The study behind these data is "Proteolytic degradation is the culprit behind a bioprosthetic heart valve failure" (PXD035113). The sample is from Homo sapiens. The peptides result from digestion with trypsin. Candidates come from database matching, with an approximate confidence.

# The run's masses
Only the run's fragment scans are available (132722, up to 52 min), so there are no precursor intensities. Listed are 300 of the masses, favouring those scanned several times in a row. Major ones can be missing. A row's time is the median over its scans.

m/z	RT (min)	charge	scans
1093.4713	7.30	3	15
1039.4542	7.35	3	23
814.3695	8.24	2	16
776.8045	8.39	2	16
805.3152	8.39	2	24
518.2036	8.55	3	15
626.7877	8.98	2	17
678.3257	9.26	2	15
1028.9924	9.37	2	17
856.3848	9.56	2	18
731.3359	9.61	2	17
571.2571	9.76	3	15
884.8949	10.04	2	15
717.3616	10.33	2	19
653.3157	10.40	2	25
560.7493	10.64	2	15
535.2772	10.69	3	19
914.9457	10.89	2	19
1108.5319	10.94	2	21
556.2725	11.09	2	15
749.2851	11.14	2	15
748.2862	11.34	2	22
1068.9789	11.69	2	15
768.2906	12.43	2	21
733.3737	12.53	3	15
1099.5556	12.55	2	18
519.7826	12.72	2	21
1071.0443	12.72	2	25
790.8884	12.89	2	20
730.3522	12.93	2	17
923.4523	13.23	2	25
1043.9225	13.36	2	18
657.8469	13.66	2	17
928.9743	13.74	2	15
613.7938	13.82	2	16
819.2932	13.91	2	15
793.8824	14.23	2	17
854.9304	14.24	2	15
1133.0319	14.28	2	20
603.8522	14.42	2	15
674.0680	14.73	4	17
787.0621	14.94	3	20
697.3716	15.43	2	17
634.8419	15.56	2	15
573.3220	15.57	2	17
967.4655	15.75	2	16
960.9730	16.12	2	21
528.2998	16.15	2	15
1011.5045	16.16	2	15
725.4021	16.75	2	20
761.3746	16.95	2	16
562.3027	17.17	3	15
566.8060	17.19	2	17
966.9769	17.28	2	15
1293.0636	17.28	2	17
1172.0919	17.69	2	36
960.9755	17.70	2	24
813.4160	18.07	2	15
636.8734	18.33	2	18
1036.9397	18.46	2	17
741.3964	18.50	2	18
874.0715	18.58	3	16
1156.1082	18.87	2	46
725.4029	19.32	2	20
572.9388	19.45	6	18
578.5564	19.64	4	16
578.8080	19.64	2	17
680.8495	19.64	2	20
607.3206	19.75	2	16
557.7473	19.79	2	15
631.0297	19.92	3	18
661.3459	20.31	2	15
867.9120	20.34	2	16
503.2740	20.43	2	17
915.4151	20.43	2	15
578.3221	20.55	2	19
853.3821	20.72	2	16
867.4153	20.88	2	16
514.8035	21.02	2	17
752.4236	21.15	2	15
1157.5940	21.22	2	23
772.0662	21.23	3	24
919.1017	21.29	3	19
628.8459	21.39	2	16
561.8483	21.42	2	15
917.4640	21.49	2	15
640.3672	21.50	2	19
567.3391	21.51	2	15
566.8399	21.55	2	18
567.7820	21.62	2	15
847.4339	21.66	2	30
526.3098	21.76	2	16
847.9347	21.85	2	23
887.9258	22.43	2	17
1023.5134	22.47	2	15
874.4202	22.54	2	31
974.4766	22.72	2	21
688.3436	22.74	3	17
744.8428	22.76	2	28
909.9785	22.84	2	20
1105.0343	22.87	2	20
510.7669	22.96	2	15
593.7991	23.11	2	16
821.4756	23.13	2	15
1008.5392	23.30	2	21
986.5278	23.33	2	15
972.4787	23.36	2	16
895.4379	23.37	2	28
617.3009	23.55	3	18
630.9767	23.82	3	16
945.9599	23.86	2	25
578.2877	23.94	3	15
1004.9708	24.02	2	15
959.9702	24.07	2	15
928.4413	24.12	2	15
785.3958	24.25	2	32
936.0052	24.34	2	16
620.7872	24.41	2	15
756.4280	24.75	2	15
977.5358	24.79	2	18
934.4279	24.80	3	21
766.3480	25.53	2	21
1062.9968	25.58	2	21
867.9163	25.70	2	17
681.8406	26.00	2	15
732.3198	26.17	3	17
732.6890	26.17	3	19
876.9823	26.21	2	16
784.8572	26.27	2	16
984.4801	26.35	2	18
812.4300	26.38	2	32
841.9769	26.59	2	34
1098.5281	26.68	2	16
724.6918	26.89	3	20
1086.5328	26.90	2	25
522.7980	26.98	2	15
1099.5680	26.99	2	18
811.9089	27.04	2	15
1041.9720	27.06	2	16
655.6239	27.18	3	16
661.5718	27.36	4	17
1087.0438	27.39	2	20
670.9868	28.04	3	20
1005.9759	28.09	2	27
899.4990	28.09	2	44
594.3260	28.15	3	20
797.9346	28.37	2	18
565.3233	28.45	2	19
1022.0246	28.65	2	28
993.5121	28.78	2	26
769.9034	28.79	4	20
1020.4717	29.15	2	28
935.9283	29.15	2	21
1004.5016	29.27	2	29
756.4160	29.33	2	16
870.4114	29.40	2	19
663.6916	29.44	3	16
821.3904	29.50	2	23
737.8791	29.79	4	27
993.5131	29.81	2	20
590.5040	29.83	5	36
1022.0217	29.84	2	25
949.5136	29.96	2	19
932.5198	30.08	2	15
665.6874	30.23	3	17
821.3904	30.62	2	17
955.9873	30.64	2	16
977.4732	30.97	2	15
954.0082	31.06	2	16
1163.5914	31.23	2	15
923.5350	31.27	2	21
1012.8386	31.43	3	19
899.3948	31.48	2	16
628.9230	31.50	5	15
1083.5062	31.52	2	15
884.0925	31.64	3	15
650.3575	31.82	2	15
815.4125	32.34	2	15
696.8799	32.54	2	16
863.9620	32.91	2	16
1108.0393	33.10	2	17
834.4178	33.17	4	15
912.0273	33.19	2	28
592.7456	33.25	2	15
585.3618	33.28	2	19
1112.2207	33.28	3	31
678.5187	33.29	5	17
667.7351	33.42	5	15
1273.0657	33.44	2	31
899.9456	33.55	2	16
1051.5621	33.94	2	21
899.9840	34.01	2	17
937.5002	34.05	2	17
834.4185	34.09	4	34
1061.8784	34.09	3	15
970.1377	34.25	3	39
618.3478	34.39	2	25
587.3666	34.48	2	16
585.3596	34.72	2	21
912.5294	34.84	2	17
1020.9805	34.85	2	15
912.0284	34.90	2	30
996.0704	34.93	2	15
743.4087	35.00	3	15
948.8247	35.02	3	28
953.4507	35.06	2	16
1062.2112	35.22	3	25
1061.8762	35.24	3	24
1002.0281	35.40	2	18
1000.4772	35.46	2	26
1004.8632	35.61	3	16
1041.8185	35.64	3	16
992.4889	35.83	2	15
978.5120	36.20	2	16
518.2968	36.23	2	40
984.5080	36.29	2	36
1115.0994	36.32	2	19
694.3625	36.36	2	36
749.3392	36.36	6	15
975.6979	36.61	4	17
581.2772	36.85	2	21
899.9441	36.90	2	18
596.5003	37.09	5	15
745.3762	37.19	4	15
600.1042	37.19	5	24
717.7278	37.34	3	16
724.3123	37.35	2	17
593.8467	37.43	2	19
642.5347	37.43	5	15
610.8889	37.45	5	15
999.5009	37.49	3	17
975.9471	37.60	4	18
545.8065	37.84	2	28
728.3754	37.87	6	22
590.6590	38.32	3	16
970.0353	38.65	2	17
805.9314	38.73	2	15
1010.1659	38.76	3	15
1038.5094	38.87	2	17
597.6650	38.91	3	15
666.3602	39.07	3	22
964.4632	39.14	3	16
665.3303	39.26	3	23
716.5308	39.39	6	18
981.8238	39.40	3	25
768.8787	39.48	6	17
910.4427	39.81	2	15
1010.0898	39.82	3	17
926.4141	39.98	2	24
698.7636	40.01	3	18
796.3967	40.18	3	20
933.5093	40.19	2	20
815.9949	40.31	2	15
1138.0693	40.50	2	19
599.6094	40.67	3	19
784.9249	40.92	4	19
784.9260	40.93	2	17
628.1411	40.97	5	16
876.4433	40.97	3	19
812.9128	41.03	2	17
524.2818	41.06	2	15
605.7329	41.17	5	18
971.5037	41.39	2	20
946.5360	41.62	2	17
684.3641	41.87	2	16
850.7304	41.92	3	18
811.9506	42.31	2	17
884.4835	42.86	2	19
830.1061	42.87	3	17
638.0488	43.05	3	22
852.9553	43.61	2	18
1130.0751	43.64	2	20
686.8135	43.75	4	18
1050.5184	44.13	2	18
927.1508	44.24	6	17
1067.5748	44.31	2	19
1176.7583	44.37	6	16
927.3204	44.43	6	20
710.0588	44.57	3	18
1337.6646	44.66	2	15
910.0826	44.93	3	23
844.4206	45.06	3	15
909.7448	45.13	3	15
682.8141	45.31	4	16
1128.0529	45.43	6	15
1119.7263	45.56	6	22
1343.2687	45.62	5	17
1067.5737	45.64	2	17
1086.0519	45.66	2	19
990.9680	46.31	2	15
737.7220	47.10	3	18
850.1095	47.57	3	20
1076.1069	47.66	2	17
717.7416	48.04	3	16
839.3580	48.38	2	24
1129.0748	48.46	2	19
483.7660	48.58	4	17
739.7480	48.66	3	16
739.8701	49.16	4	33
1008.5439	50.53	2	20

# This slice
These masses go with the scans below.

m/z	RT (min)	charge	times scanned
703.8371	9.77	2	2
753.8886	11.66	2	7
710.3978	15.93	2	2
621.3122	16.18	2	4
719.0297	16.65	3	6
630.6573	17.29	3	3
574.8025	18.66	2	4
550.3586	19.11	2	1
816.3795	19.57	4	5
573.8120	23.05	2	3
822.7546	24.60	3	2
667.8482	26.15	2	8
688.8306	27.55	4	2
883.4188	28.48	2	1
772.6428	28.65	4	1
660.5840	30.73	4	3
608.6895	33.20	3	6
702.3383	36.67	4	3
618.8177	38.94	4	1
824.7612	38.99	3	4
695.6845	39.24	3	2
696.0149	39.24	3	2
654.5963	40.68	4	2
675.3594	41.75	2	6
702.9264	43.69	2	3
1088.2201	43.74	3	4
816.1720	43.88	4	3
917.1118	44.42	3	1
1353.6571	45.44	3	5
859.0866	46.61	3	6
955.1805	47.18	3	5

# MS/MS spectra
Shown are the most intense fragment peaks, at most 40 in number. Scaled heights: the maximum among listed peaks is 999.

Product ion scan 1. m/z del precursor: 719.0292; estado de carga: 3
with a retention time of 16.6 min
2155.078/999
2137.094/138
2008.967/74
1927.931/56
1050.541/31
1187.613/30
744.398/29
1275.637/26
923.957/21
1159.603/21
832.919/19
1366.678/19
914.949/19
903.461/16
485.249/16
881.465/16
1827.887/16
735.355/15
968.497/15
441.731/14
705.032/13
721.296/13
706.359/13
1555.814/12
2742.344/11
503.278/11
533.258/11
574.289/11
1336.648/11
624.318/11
Fragment assignments: 574.289 y4+; 744.398 y6+ +GI; 881.465 y7+ +H; 968.497 y8+ +S; 1927.931 y16+; 903.461 b8+; 1050.541 b9+ +F; 1187.613 b10+ +H; 706.359 b12++ +SH; 2008.967 b17+; 1336.648 y11-NH3+; 832.919 b15-H2O++; 1827.887 b16-H2O+; 914.949 b16-NH3++; 1159.603 a10+; 2155.078 p+
First choice: NLASRPYTFHSHGITYYK
Estimated probability: 90%
Alternative assignments: n/a

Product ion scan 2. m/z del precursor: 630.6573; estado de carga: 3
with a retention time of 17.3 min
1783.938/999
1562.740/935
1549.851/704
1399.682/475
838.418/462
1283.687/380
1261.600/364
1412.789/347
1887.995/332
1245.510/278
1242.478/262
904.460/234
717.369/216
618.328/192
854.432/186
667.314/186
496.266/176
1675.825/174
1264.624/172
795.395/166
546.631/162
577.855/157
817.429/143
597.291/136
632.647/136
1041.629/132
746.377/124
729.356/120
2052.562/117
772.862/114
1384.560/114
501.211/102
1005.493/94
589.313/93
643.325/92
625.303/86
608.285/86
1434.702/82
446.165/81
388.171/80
Fragment assignments: 717.369 y6+; 854.432 y7+ +H; 1399.682 y12+; 1562.740 y13+ +Y; 1675.825 y14+ +I; 838.418 y14++; 772.862 y13-H2O++
First choice: TLIYDTSNKHSWTPAR
Estimated probability: 90%
Alternative assignments: n/a

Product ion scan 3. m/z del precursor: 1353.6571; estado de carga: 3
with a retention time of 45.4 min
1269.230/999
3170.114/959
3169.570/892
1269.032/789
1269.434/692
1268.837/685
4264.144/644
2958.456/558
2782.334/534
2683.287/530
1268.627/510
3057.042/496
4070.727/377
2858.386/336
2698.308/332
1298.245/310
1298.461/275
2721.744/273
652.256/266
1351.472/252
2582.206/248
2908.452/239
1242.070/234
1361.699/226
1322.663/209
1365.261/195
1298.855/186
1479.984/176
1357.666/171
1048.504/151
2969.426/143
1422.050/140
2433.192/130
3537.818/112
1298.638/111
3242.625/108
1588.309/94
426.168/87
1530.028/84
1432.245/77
Fragment assignments: -
First choice: unassigned

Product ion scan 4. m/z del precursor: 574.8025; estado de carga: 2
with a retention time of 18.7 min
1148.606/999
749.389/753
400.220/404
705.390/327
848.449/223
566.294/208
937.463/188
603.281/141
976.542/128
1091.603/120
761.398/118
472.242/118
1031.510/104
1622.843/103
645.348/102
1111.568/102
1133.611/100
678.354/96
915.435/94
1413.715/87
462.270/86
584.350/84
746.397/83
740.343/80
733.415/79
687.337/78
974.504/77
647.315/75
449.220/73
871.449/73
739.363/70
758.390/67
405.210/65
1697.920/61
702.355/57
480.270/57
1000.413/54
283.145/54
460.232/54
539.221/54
Fragment assignments: 462.270 y4+; 678.354 y6+ +SE; 749.389 y7+ +A; 848.449 y8+ +V; 976.542 y9+ +K; 400.220 b4+; 687.337 b7+ +ASE; 871.449 b9+ +AL; 480.270 y9-NH3++; 283.145 b3-H2O+; 740.343 b8-H2O+; 566.294 p-NH3++
First choice: GDKVASEALMK
Estimated probability: 99%
Alternative assignments: n/a

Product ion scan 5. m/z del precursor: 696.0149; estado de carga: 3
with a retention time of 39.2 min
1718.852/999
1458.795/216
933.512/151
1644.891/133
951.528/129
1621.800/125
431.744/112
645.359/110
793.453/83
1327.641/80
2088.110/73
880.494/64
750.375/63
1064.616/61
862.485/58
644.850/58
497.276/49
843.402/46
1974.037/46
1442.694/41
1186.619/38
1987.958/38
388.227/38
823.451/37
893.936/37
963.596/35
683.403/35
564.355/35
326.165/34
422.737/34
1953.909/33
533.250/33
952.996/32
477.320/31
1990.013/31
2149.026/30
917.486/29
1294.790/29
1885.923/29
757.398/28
Fragment assignments: 645.359 y5+; 1327.641 y10+; 1442.694 y11+ +N[Deamidated]; 750.375 y12++ +G; 843.402 y13++ +W; 893.936 y14++ +T; 1885.923 y15+ +V
First choice: SLVTWGN[Deamidated]YAWVYYHLGR
Estimated probability: 60%
Alternative assignments: n/a

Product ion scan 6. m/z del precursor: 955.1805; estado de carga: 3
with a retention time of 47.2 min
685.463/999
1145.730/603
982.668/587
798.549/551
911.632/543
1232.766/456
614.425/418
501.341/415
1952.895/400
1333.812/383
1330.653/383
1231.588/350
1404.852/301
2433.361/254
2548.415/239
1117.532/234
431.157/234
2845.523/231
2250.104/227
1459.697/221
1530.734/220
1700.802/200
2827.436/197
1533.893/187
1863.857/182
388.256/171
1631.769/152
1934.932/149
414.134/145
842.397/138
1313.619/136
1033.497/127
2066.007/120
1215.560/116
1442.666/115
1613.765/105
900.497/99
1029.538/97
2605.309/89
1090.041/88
Fragment assignments: 388.256 y3+ +QLK; 501.341 y4+ +L; 614.425 y5+ +L; 685.463 y6+ +A; 798.549 y7+ +L; 911.632 y8+ +L; 982.668 y9+ +A; 1145.730 y10+ +Y; 1232.766 y11+ +S; 1333.812 y12+ +T; 1404.852 y13+ +A; 1533.893 y14+ +E; 2433.361 y22+; 2548.415 y23+ +D; 431.157 b3+ +WED; 1117.532 b9+; 1231.588 b10+ +N; 1330.653 b11+ +V; 1459.697 b12+ +E; 1530.734 b13+ +A; 1631.769 b14+ +T; 1952.895 b17+ +SYA; 2066.007 b18+ +L; 1033.497 b18++; 1090.041 b19++ +L; 2250.104 b20+ +A; 1313.619 b11-NH3+; 1442.666 b12-NH3+; 1613.765 b14-H2O+; 1700.802 b15-H2O+; 1863.857 b16-H2O+
First choice: WEDPGKQLYNVEATSYALLALLQLK
Estimated probability: 99%
Alternative assignments: n/a

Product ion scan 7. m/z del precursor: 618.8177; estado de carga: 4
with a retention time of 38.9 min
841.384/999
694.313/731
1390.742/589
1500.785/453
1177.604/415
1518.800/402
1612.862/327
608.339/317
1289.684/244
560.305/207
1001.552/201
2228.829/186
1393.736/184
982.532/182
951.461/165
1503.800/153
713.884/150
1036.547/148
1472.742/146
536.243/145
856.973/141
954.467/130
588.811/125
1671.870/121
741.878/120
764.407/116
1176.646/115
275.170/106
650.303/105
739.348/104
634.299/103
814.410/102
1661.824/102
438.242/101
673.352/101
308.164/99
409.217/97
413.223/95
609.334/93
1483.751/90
Fragment assignments: 275.170 y2+ +QK; 608.339 y5+ +GIY; 982.532 y8+ +NLF; 560.305 y9++ +H; 588.811 y10++ +G; 1289.684 y11+ +L; 1390.742 y12+ +T; 1518.800 y13+ +Q; 536.243 b4+; 694.313 b6+ +TG; 841.384 b7+ +F; 954.467 b8+ +L; 1500.785 y13-H2O+; 1472.742 b13-H2O+; 409.217 internal-TLGH
First choice: YRTDTGFLQTLGHNLFGIYQK
Estimated probability: 90%
Alternative assignments: n/a

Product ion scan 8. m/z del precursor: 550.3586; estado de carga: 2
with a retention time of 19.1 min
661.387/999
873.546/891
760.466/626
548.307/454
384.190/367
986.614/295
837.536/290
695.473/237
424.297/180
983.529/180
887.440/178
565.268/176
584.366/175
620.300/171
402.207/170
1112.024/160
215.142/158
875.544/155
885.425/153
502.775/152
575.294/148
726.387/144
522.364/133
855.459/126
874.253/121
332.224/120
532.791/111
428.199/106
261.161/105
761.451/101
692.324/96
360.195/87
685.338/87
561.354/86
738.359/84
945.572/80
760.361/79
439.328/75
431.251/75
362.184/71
Fragment assignments: 332.224 y3+ +GKK; 548.307 y5+ +TD; 661.387 y6+ +I; 760.466 y7+ +V; 873.546 y8+ +I; 986.614 y9+ +L; 439.328 b4+
First choice: ILIVITDGKK
Estimated probability: 99%
Alternative assignments: n/a

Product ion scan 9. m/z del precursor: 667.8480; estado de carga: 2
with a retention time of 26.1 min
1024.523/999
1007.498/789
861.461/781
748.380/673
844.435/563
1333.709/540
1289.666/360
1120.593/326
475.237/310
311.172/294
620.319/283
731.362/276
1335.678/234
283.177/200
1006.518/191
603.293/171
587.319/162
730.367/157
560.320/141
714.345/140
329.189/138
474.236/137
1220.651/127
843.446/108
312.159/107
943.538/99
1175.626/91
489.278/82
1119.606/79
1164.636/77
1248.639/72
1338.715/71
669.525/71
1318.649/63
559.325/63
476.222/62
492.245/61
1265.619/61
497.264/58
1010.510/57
Fragment assignments: 489.278 y4+; 620.319 y5+ +M; 748.380 y6+ +Q; 861.461 y7+ +L; 1024.523 y8+ +Y; 1220.651 y10+ +T[Dehydrated]L; 311.172 b3+ +NT[Dehydrated]L; 474.236 b4+ +Y; 587.319 b5+ +L; 603.293 y5-NH3+; 730.367 y6-H2O+; 843.446 y7-H2O+; 844.435 y7-NH3+; 1006.518 y8-H2O+; 1007.498 y8-NH3+; 1119.606 y9-H2O+; 1120.593 y9-NH3+; 283.177 a3+; 559.325 a5+
First choice: NT[Dehydrated]LYLQMNSLR
Estimated probability: 75%
Alternative assignments: n/a

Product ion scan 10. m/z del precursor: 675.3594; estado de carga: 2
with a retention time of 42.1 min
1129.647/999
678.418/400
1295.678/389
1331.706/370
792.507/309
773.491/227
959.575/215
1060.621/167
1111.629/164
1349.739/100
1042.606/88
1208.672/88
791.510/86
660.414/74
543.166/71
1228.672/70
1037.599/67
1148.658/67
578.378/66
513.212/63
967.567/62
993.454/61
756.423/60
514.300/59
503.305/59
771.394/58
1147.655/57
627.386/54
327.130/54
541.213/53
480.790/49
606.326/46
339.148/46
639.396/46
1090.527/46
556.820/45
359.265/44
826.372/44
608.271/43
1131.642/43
Fragment assignments: -
First choice: none found

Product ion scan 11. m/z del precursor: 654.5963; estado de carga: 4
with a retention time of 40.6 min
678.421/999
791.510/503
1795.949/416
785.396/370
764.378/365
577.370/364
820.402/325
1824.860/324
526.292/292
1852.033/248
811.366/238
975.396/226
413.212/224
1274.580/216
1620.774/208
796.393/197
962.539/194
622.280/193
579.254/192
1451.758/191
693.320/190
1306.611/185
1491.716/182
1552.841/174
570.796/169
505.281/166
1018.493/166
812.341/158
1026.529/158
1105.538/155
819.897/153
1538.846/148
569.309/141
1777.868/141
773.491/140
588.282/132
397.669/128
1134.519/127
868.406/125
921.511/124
Fragment assignments: 577.370 y5+; 678.421 y6+ +T; 791.510 y7+ +L; 1552.841 y14+; 1852.033 y16+ +WL; 622.280 b6+; 693.320 b7+ +A; 819.897 b16++; 1824.860 b17+ +W; 773.491 y7-H2O+; 1620.774 b16-H2O+
First choice: KADGSYAAWLSRGSSTWLTAFVLK
Estimated probability: 90%
Alternative assignments: n/a

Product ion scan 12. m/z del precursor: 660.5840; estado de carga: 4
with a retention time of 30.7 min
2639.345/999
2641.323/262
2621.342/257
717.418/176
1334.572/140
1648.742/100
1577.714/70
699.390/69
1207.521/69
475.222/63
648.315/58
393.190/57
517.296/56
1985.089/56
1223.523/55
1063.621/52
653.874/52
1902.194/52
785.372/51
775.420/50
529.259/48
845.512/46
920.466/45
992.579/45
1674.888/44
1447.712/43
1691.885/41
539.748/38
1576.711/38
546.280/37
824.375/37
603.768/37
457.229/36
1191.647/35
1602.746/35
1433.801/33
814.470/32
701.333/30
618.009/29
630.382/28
Fragment assignments: 517.296 y4+; 630.382 y5+ +I; 717.418 y6+ +S; 845.512 y7+ +K; 992.579 y8+ +F; 1063.621 y9+ +A; 1433.801 y12+ +QIE; 1691.885 y14+ +EE; 648.315 b5+; 785.372 b6+ +H; 393.190 b6++; 603.768 b9++ +YEE; 1334.572 b10+ +Q; 1576.711 b12+ +IE; 824.375 b13++ +A; 1674.888 y14-NH3+; 1577.714 b12+ 13C
First choice: NFRTEHYEEQIEAFKSIIQEK
Estimated probability: 99%
Alternative assignments: n/a

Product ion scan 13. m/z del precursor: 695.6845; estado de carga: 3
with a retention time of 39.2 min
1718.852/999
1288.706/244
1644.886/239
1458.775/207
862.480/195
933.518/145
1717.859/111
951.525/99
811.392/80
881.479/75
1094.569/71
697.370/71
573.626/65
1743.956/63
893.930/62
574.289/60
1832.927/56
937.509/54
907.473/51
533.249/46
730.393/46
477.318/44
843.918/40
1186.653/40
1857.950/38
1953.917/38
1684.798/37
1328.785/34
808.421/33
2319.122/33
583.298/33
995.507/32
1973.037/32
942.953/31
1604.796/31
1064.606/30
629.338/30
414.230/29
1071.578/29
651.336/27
Fragment assignments: 808.421 y6+; 907.473 y7+ +V; 1684.798 y13+; 942.953 y15++ +VT; 574.289 y9-NH3++
First choice: SLVTWGNYAWVYYHLGR
Estimated probability: 90%
Alternative assignments: n/a

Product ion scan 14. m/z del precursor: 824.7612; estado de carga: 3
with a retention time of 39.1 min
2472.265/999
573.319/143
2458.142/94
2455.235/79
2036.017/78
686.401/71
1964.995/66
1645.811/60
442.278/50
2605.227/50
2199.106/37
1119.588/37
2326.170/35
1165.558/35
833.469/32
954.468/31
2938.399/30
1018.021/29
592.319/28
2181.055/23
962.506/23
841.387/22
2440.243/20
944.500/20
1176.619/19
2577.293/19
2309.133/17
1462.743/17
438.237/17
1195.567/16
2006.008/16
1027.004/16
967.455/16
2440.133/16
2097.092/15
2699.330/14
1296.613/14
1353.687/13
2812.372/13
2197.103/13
Fragment assignments: 438.237 y3+ +YQK; 1119.588 y9+; 1176.619 y10+ +G; 841.387 b7+; 954.468 b8+ +L; 1353.687 b12+; 1018.021 b18++; 2326.170 b20+ +YQ; 1165.558 b10-H2O+; 2181.055 b19-NH3+; 2309.133 b20-NH3+; 2472.265 p+
First choice: YRTDTGFLQTLGHNLFGIYQK
Estimated probability: 90%
Alternative assignments: n/a

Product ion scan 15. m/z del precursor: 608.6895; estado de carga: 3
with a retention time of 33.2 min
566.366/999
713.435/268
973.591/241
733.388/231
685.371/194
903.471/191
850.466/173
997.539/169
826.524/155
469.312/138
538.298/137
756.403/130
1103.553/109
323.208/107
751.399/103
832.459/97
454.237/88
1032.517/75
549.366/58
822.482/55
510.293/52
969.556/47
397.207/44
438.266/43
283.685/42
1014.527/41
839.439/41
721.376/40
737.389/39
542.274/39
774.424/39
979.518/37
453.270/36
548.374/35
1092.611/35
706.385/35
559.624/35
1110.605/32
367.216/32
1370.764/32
Fragment assignments: 751.399 b6+; 733.388 b6-H2O+; 774.424 b13-NH3++
First choice: C[Carbamidomethyl]HRAIITIC[Carbamidomethyl]RLIGIK
Estimated probability: 30%
Alternative assignments: n/a

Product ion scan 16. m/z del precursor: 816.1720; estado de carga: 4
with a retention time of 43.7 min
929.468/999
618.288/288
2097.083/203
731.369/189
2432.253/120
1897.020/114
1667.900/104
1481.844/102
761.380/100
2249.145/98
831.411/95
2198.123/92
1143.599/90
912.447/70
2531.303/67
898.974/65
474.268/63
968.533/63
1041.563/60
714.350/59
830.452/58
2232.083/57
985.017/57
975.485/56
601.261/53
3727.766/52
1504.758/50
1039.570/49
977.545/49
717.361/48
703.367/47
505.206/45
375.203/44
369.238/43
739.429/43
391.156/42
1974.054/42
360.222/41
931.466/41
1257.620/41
Fragment assignments: 360.222 y3+ +VNK; 474.268 y4+ +N; 761.380 y7+ +SAE; 929.468 y9+ +PA; 1667.900 y15+; 1897.020 y17+ +TQ; 2097.083 y19+ +EA; 2198.123 y20+ +T; 2432.253 y22+ +FS; 2531.303 y23+ +V; 391.156 b3+ +DQF; 505.206 b4+ +N; 618.288 b5+ +L; 731.369 b6+ +I; 830.452 b7+ +V; 912.447 y9-NH3+; 1257.620 y23-NH3++; 601.261 b5-NH3+; 714.350 b6-NH3+; 375.203 internal-FNL
First choice: DQFNLIVFSTEATQWRPSLVPASAENVNK
Estimated probability: 90%
Alternative assignments: n/a

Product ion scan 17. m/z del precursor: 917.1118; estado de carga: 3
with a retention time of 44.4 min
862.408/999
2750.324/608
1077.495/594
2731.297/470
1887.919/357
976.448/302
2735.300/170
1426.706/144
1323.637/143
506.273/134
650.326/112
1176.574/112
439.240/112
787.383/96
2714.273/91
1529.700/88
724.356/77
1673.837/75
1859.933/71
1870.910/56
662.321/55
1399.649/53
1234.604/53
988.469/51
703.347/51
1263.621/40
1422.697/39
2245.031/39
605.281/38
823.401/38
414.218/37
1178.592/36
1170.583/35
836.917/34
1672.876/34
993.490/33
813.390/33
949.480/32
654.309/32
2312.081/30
Fragment assignments: 506.273 y4+; 650.326 y6+ +GS; 862.408 y8+ +PD; 976.448 y9+ +N; 1077.495 y10+ +T; 1176.574 y11+ +V; 1323.637 y12+ +F; 662.321 y12++; 1422.697 y13+ +V; 439.240 b3+ +YFK; 724.356 b6+ +PGM; 1426.706 b12+; 787.383 b13++ +F; 836.917 b14++ +V; 1887.919 b16+ +TN; 703.347 y13-NH3++; 1870.910 b16-NH3+; 1859.933 a16+; 414.218 internal-KPGM
First choice: YFKPGMPFDLMVFVTNPDGSPAYR
Estimated probability: 90%
Alternative assignments: n/a

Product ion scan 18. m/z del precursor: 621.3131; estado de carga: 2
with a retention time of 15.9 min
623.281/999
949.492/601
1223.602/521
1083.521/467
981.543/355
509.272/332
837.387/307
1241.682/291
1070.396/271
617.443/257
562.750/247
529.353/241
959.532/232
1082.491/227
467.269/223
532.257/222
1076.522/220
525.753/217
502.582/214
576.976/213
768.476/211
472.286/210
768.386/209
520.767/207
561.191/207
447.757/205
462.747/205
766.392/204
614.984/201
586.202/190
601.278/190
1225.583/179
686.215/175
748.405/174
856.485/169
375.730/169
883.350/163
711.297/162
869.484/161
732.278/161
Fragment assignments: -
First choice: unidentified

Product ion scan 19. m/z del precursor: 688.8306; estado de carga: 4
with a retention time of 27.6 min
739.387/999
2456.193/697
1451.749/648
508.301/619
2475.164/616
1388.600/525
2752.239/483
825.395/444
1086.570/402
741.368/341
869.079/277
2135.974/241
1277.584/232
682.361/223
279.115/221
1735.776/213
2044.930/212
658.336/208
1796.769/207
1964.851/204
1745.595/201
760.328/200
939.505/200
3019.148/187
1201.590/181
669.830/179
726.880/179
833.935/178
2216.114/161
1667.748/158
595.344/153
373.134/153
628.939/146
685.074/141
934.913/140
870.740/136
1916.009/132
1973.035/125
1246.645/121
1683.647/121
Fragment assignments: 508.301 y4+; 682.361 y6+ +SS; 739.387 y7+ +G; 939.505 y9+ +SL; 1086.570 y10+ +F; 1201.590 y11+ +D; 669.830 y12++ +H; 1451.749 y13+ +I; 1916.009 y17+; 1973.035 y18+ +G; 658.336 y18+++; 2216.114 y20+ +NE; 825.395 y22+++ +EE; 869.079 y23+++ +M; 279.115 b2+ +FM; 2456.193 y22-H2O+; 1796.769 b15-NH3+; 373.134 internal-EEN
First choice: FMEENEGHIVDIHDFSLGSSPHVR
Estimated probability: 90%
Alternative assignments: n/a

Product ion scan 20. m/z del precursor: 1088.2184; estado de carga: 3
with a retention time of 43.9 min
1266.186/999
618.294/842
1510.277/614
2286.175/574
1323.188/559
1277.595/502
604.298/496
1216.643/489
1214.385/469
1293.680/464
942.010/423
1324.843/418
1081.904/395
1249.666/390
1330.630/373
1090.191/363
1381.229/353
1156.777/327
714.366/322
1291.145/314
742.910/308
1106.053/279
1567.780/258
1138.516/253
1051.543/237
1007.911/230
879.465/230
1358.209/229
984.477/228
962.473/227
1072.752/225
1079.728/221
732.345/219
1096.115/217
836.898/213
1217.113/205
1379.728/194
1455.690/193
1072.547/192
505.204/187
Fragment assignments: 604.298 y5+; 2286.175 y21+; 1217.113 y22++ +F; 1323.188 y24++ +IV; 1379.728 y25++ +L; 1510.277 y27++ +FN; 505.204 b4+; 618.294 b5+ +L; 1277.595 b11-NH3+
First choice: DQFNLIVFSTEATQWRPSLVPASAENVN[Deamidated]K
Estimated probability: 30%
Alternative assignments: DQFNLIVFSTEATQWRPSLVPASAEN[Deamidated]VNK (confidence 25%)

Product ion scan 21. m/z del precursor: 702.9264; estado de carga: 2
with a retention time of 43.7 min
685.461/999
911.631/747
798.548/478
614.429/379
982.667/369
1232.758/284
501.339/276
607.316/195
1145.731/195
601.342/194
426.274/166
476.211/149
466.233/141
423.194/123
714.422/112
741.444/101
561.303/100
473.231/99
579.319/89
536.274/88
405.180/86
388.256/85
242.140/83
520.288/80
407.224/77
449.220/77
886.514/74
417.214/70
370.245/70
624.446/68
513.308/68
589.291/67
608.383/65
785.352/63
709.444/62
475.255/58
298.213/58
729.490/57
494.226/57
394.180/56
Relative to scan 6, the neutral mass is about 1458.68 Da lighter. The peaks in common include scan 6's y4+, y5+, y6+, y7+, y8+, y9+, y10+ and y11+. Moved by the same mass: that scan's b17+ to 494.226 (b5+ here), b18+ to 607.316 (b6+ here).
Fragment assignments: 388.256 y3+ +QLK; 501.339 y4+ +L; 614.429 y5+ +L; 685.461 y6+ +A; 798.548 y7+ +L; 911.631 y8+ +L; 982.667 y9+ +A; 1145.731 y10+ +Y; 1232.758 y11+ +S; 423.194 b4+; 494.226 b5+ +A; 607.316 b6+ +L; 370.245 y3-H2O+; 405.180 b4-H2O+; 476.211 b5-H2O+; 886.514 b9-H2O+; 466.233 a5+; 579.319 a6+; 298.213 internal-ALL; 426.274 internal-ALLQ
First choice: ATSYALLALLQLK
Estimated probability: 99%
Alternative assignments: n/a

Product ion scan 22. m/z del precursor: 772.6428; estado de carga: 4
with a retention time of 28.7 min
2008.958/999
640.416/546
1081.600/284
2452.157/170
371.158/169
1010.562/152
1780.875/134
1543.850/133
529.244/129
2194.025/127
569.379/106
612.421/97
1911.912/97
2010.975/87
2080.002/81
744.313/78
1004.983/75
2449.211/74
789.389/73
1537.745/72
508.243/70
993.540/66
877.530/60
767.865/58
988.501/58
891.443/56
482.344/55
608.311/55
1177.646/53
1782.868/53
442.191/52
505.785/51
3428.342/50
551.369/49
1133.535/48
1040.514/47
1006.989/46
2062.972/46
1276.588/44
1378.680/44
Fragment assignments: -
First choice: no confident match

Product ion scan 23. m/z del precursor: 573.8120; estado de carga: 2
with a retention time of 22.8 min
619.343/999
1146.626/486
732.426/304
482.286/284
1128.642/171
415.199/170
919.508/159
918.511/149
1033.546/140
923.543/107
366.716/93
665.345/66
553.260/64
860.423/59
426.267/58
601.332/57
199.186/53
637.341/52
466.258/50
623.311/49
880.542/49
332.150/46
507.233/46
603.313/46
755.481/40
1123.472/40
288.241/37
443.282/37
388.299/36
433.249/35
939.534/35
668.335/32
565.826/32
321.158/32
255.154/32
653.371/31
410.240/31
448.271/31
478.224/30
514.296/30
Fragment assignments: 482.286 y4+; 619.343 y5+ +H; 732.426 y6+ +I; 366.716 y6++; 918.511 y7+ +W; 1033.546 y8+ +D; 415.199 b3+ +LDW; 665.345 b5+ +IH; 1146.626 p+; 332.150 internal-HGH; 919.508 y7+ 13C
First choice: LDWIHGHIR
Estimated probability: 99%
Alternative assignments: n/a

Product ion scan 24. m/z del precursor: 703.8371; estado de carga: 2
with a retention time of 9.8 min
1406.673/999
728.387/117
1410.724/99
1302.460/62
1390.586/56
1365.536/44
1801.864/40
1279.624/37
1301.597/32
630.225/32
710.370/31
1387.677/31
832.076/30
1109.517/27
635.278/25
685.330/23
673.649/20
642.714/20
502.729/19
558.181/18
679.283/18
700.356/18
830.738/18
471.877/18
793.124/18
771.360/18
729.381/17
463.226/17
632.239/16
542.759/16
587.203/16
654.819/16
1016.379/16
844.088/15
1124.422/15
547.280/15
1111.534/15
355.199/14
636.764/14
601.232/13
Fragment assignments: -
First choice: not identified

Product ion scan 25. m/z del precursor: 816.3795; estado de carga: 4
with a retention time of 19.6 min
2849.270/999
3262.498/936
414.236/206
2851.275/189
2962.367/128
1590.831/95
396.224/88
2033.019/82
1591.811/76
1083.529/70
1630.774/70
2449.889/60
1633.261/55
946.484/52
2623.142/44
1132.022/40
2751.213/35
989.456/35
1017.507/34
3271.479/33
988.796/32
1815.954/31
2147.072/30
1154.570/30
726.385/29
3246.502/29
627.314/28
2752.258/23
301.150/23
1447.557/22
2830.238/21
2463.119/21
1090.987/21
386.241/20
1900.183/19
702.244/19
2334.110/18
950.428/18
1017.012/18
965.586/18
Fragment assignments: 627.314 y5+; 726.385 y6+ +V; 946.484 y8+ +GY; 1083.529 y9+ +H; 1154.570 y10+ +A; 1590.831 y14+; 1815.954 y16+ +PK; 2033.019 y18+ +GC[Carbamidomethyl]; 1017.012 y18++; 1132.022 y20++ +DD; 2334.110 y21+ +A; 2463.119 y22+ +E; 2623.142 y23+ +C[Carbamidomethyl]; 2752.258 y24+ +E; 2849.270 y25+ +P; 950.428 y25+++; 2962.367 y26+ +L; 301.150 b3+ +GDK; 414.236 b4+ +L; 1447.557 b13+; 396.224 b4-H2O+; 386.241 a4+; 3262.498 p+; 702.244 internal-PEC[Carbamidomethyl]EAD; 1017.507 y18++ 13C
First choice: GDKLPEC[Carbamidomethyl]EADDGC[Carbamidomethyl]PKPPEIAHGYVEHSVR
Estimated probability: 99%
Alternative assignments: n/a

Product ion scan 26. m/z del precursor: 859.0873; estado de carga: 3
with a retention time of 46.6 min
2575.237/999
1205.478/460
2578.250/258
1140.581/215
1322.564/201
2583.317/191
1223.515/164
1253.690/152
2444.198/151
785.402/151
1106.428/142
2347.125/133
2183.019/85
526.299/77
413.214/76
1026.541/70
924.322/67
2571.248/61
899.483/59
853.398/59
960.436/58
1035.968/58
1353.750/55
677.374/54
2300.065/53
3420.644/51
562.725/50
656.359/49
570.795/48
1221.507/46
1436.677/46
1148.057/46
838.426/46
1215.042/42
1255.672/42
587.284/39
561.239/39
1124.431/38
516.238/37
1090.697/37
Fragment assignments: 413.214 y3+ +HEK; 526.299 y4+ +L; 785.402 y6+ +C[Carbamidomethyl]V; 1026.541 y8+ +QL; 1140.581 y9+ +N; 570.795 y9++; 1253.690 y10+ +L; 924.322 b7+; 1124.431 b9+ +LS; 1223.515 b10+ +V; 1322.564 b11+ +V; 2300.065 b19+; 899.483 y15-NH3++; 1106.428 b9-H2O+; 1205.478 b10-H2O+; 853.398 p-NH3+++; 2575.237 p+
First choice: [Carbamidomethyl]-MPC[Carbamidomethyl]AEDYLSVVLNQLC[Carbamidomethyl]VLHEK
Estimated probability: 30%
Alternative assignments: MPC[Carbamidomethyl]AED[Carbamidomethyl]YLSVVLNQLC[Carbamidomethyl]VLHEK (confidence 20%); MPC[Carbamidomethyl]AE[Carbamidomethyl]DYLSVVLNQLC[Carbamidomethyl]VLHEK (confidence 15%); M[Carbamidomethyl]PC[Carbamidomethyl]AEDYLSVVLNQLC[Carbamidomethyl]VLHEK (confidence 10%)

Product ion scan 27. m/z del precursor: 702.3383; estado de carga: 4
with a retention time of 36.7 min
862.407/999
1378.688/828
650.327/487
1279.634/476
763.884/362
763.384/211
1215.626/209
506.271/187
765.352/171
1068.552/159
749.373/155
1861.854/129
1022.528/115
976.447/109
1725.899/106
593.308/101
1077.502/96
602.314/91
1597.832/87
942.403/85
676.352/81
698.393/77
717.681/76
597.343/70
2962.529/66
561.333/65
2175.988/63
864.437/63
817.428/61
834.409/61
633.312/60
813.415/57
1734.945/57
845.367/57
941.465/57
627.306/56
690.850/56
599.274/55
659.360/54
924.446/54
Fragment assignments: 506.271 y4+; 765.352 y7+ +DGS; 862.407 y8+ +P; 976.447 y9+ +N; 1077.502 y10+ +T; 593.308 b4+; 650.327 b5+ +G; 627.306 b10++; 845.367 y8-NH3+; 633.312 b5-NH3+
First choice: [Carbamidomethyl]-YFKPGMPFDLMVFVTNPDGSPAYR
Estimated probability: 20%
Alternative assignments: YFK[Carbamidomethyl]PGMPFDLMVFVTNPDGSPAYR (confidence 10%)

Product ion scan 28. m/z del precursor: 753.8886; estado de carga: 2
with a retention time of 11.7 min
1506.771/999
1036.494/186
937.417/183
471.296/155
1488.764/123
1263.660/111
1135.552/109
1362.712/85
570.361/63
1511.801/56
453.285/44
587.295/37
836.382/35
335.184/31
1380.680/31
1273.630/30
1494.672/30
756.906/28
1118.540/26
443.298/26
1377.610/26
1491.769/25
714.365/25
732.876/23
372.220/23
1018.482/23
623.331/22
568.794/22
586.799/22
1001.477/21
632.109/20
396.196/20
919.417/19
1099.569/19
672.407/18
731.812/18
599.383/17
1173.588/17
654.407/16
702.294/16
Fragment assignments: 836.382 y7+; 937.417 y8+ +T; 1036.494 y9+ +V; 1135.552 y10+ +V; 1263.660 y11+ +K; 1362.712 y12+ +V; 372.220 b4+; 471.296 b5+ +V; 570.361 b6+ +V; 586.799 b11++; 1273.630 b12+ +T; 919.417 y8-H2O+; 1018.482 y9-H2O+; 1118.540 y10-NH3+; 623.331 y11-H2O++; 453.285 b5-H2O+; 443.298 a5+; 1506.771 p+
First choice: SGVKVVTFC[Carbamidomethyl]GHTSK
Estimated probability: 99%
Alternative assignments: n/a

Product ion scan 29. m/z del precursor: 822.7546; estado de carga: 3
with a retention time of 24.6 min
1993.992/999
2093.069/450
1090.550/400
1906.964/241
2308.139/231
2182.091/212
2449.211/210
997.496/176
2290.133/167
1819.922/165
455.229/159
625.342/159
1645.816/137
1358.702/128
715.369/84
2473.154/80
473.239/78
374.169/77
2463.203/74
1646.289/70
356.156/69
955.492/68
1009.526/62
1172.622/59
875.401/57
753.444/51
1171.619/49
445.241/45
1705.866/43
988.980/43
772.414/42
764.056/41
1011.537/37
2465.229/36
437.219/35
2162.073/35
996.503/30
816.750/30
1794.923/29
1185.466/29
Fragment assignments: -
First choice: unassigned

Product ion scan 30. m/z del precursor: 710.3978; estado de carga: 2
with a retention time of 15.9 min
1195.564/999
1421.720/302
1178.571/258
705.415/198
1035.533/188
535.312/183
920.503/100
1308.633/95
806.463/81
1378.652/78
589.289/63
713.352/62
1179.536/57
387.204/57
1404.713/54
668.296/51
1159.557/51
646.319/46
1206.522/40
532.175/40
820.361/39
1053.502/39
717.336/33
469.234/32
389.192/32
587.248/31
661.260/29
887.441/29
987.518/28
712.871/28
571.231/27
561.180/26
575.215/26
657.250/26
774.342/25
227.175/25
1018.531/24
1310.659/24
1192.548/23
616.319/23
Fragment assignments: -
First choice: no reliable match

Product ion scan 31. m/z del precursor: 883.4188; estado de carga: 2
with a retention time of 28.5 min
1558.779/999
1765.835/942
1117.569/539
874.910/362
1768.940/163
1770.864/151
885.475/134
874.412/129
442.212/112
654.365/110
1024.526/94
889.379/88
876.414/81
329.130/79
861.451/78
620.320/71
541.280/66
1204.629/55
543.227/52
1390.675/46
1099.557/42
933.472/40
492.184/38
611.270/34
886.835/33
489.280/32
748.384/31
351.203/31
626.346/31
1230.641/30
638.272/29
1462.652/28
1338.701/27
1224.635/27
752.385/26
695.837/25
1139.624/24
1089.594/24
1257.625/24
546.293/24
Fragment assignments: 546.293 y4+; 1257.625 y10+; 1462.652 b12+; 620.320 y10-H2O++; 492.184 b4-NH3+; 638.272 b5-H2O+; 874.412 p-H2O++; 874.910 p-NH3++; 1765.835 p+
First choice: QQDHFFQAAFLEER
Estimated probability: 60%
Alternative assignments: n/a

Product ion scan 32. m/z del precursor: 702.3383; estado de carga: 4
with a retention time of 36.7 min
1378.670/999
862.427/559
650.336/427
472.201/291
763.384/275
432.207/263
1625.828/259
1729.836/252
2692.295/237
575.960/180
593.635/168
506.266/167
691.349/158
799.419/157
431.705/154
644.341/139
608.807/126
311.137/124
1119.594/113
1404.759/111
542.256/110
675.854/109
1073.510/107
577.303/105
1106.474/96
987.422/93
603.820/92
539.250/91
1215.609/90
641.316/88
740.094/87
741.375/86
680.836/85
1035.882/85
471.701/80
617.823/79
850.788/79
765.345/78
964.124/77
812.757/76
Fragment assignments: 506.266 y4+; 650.336 y6+ +GS; 765.345 y7+ +D; 431.705 y8++ +P; 539.250 y10++ +TN; 862.427 y15++; 311.137 b2+ +YF; 542.256 b9++; 1729.836 b14+
First choice: YFKPGMPFDLM[Carbamidomethyl]VFVTNPDGSPAYR
Estimated probability: 20%
Alternative assignments: YFK[Carbamidomethyl]PGMPFDLMVFVTNPDGSPAYR (confidence 10%); [Carbamidomethyl]-YFKPGMPFDLMVFVTNPDGSPAYR (confidence 5%)

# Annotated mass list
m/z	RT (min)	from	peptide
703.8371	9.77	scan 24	not assigned
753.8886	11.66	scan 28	SGVKVVTFC[Carbamidomethyl]GHTSK
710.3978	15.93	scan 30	not assigned
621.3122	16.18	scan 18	not assigned
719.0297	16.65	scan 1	NLASRPYTFHSHGITYYK
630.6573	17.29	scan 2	TLIYDTSNKHSWTPAR
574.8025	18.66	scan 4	GDKVASEALMK
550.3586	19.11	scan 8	ILIVITDGKK
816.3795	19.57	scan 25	GDKLPEC[Carbamidomethyl]EADDGC[Carbamidomethyl]PKPPEIAHGYVEHSVR
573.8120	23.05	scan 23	LDWIHGHIR
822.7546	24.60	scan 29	not assigned
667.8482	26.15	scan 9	NT[Dehydrated]LYLQMNSLR (uncertain)
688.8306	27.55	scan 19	FMEENEGHIVDIHDFSLGSSPHVR
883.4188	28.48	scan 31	QQDHFFQAAFLEER (uncertain)
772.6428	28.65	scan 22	not assigned
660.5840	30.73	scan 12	NFRTEHYEEQIEAFKSIIQEK
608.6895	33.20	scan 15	C[Carbamidomethyl]HRAIITIC[Carbamidomethyl]RLIGIK (only a guess)
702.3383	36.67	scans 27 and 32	YFKPGMPFDLM[Carbamidomethyl]VFVTNPDGSPAYR (only a guess)
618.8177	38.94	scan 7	YRTDTGFLQTLGHNLFGIYQK
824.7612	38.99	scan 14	YRTDTGFLQTLGHNLFGIYQK
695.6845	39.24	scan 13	SLVTWGNYAWVYYHLGR
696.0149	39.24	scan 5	SLVTWGN[Deamidated]YAWVYYHLGR (uncertain)
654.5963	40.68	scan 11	KADGSYAAWLSRGSSTWLTAFVLK
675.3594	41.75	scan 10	not assigned
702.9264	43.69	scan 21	ATSYALLALLQLK
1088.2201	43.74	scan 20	DQFNLIVFSTEATQWRPSLVPASAENVN[Deamidated]K (only a guess)
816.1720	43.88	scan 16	DQFNLIVFSTEATQWRPSLVPASAENVNK
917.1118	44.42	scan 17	YFKPGMPFDLMVFVTNPDGSPAYR
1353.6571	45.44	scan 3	not assigned
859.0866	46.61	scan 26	[Carbamidomethyl]-MPC[Carbamidomethyl]AEDYLSVVLNQLC[Carbamidomethyl]VLHEK (only a guess)
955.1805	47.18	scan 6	WEDPGKQLYNVEATSYALLALLQLK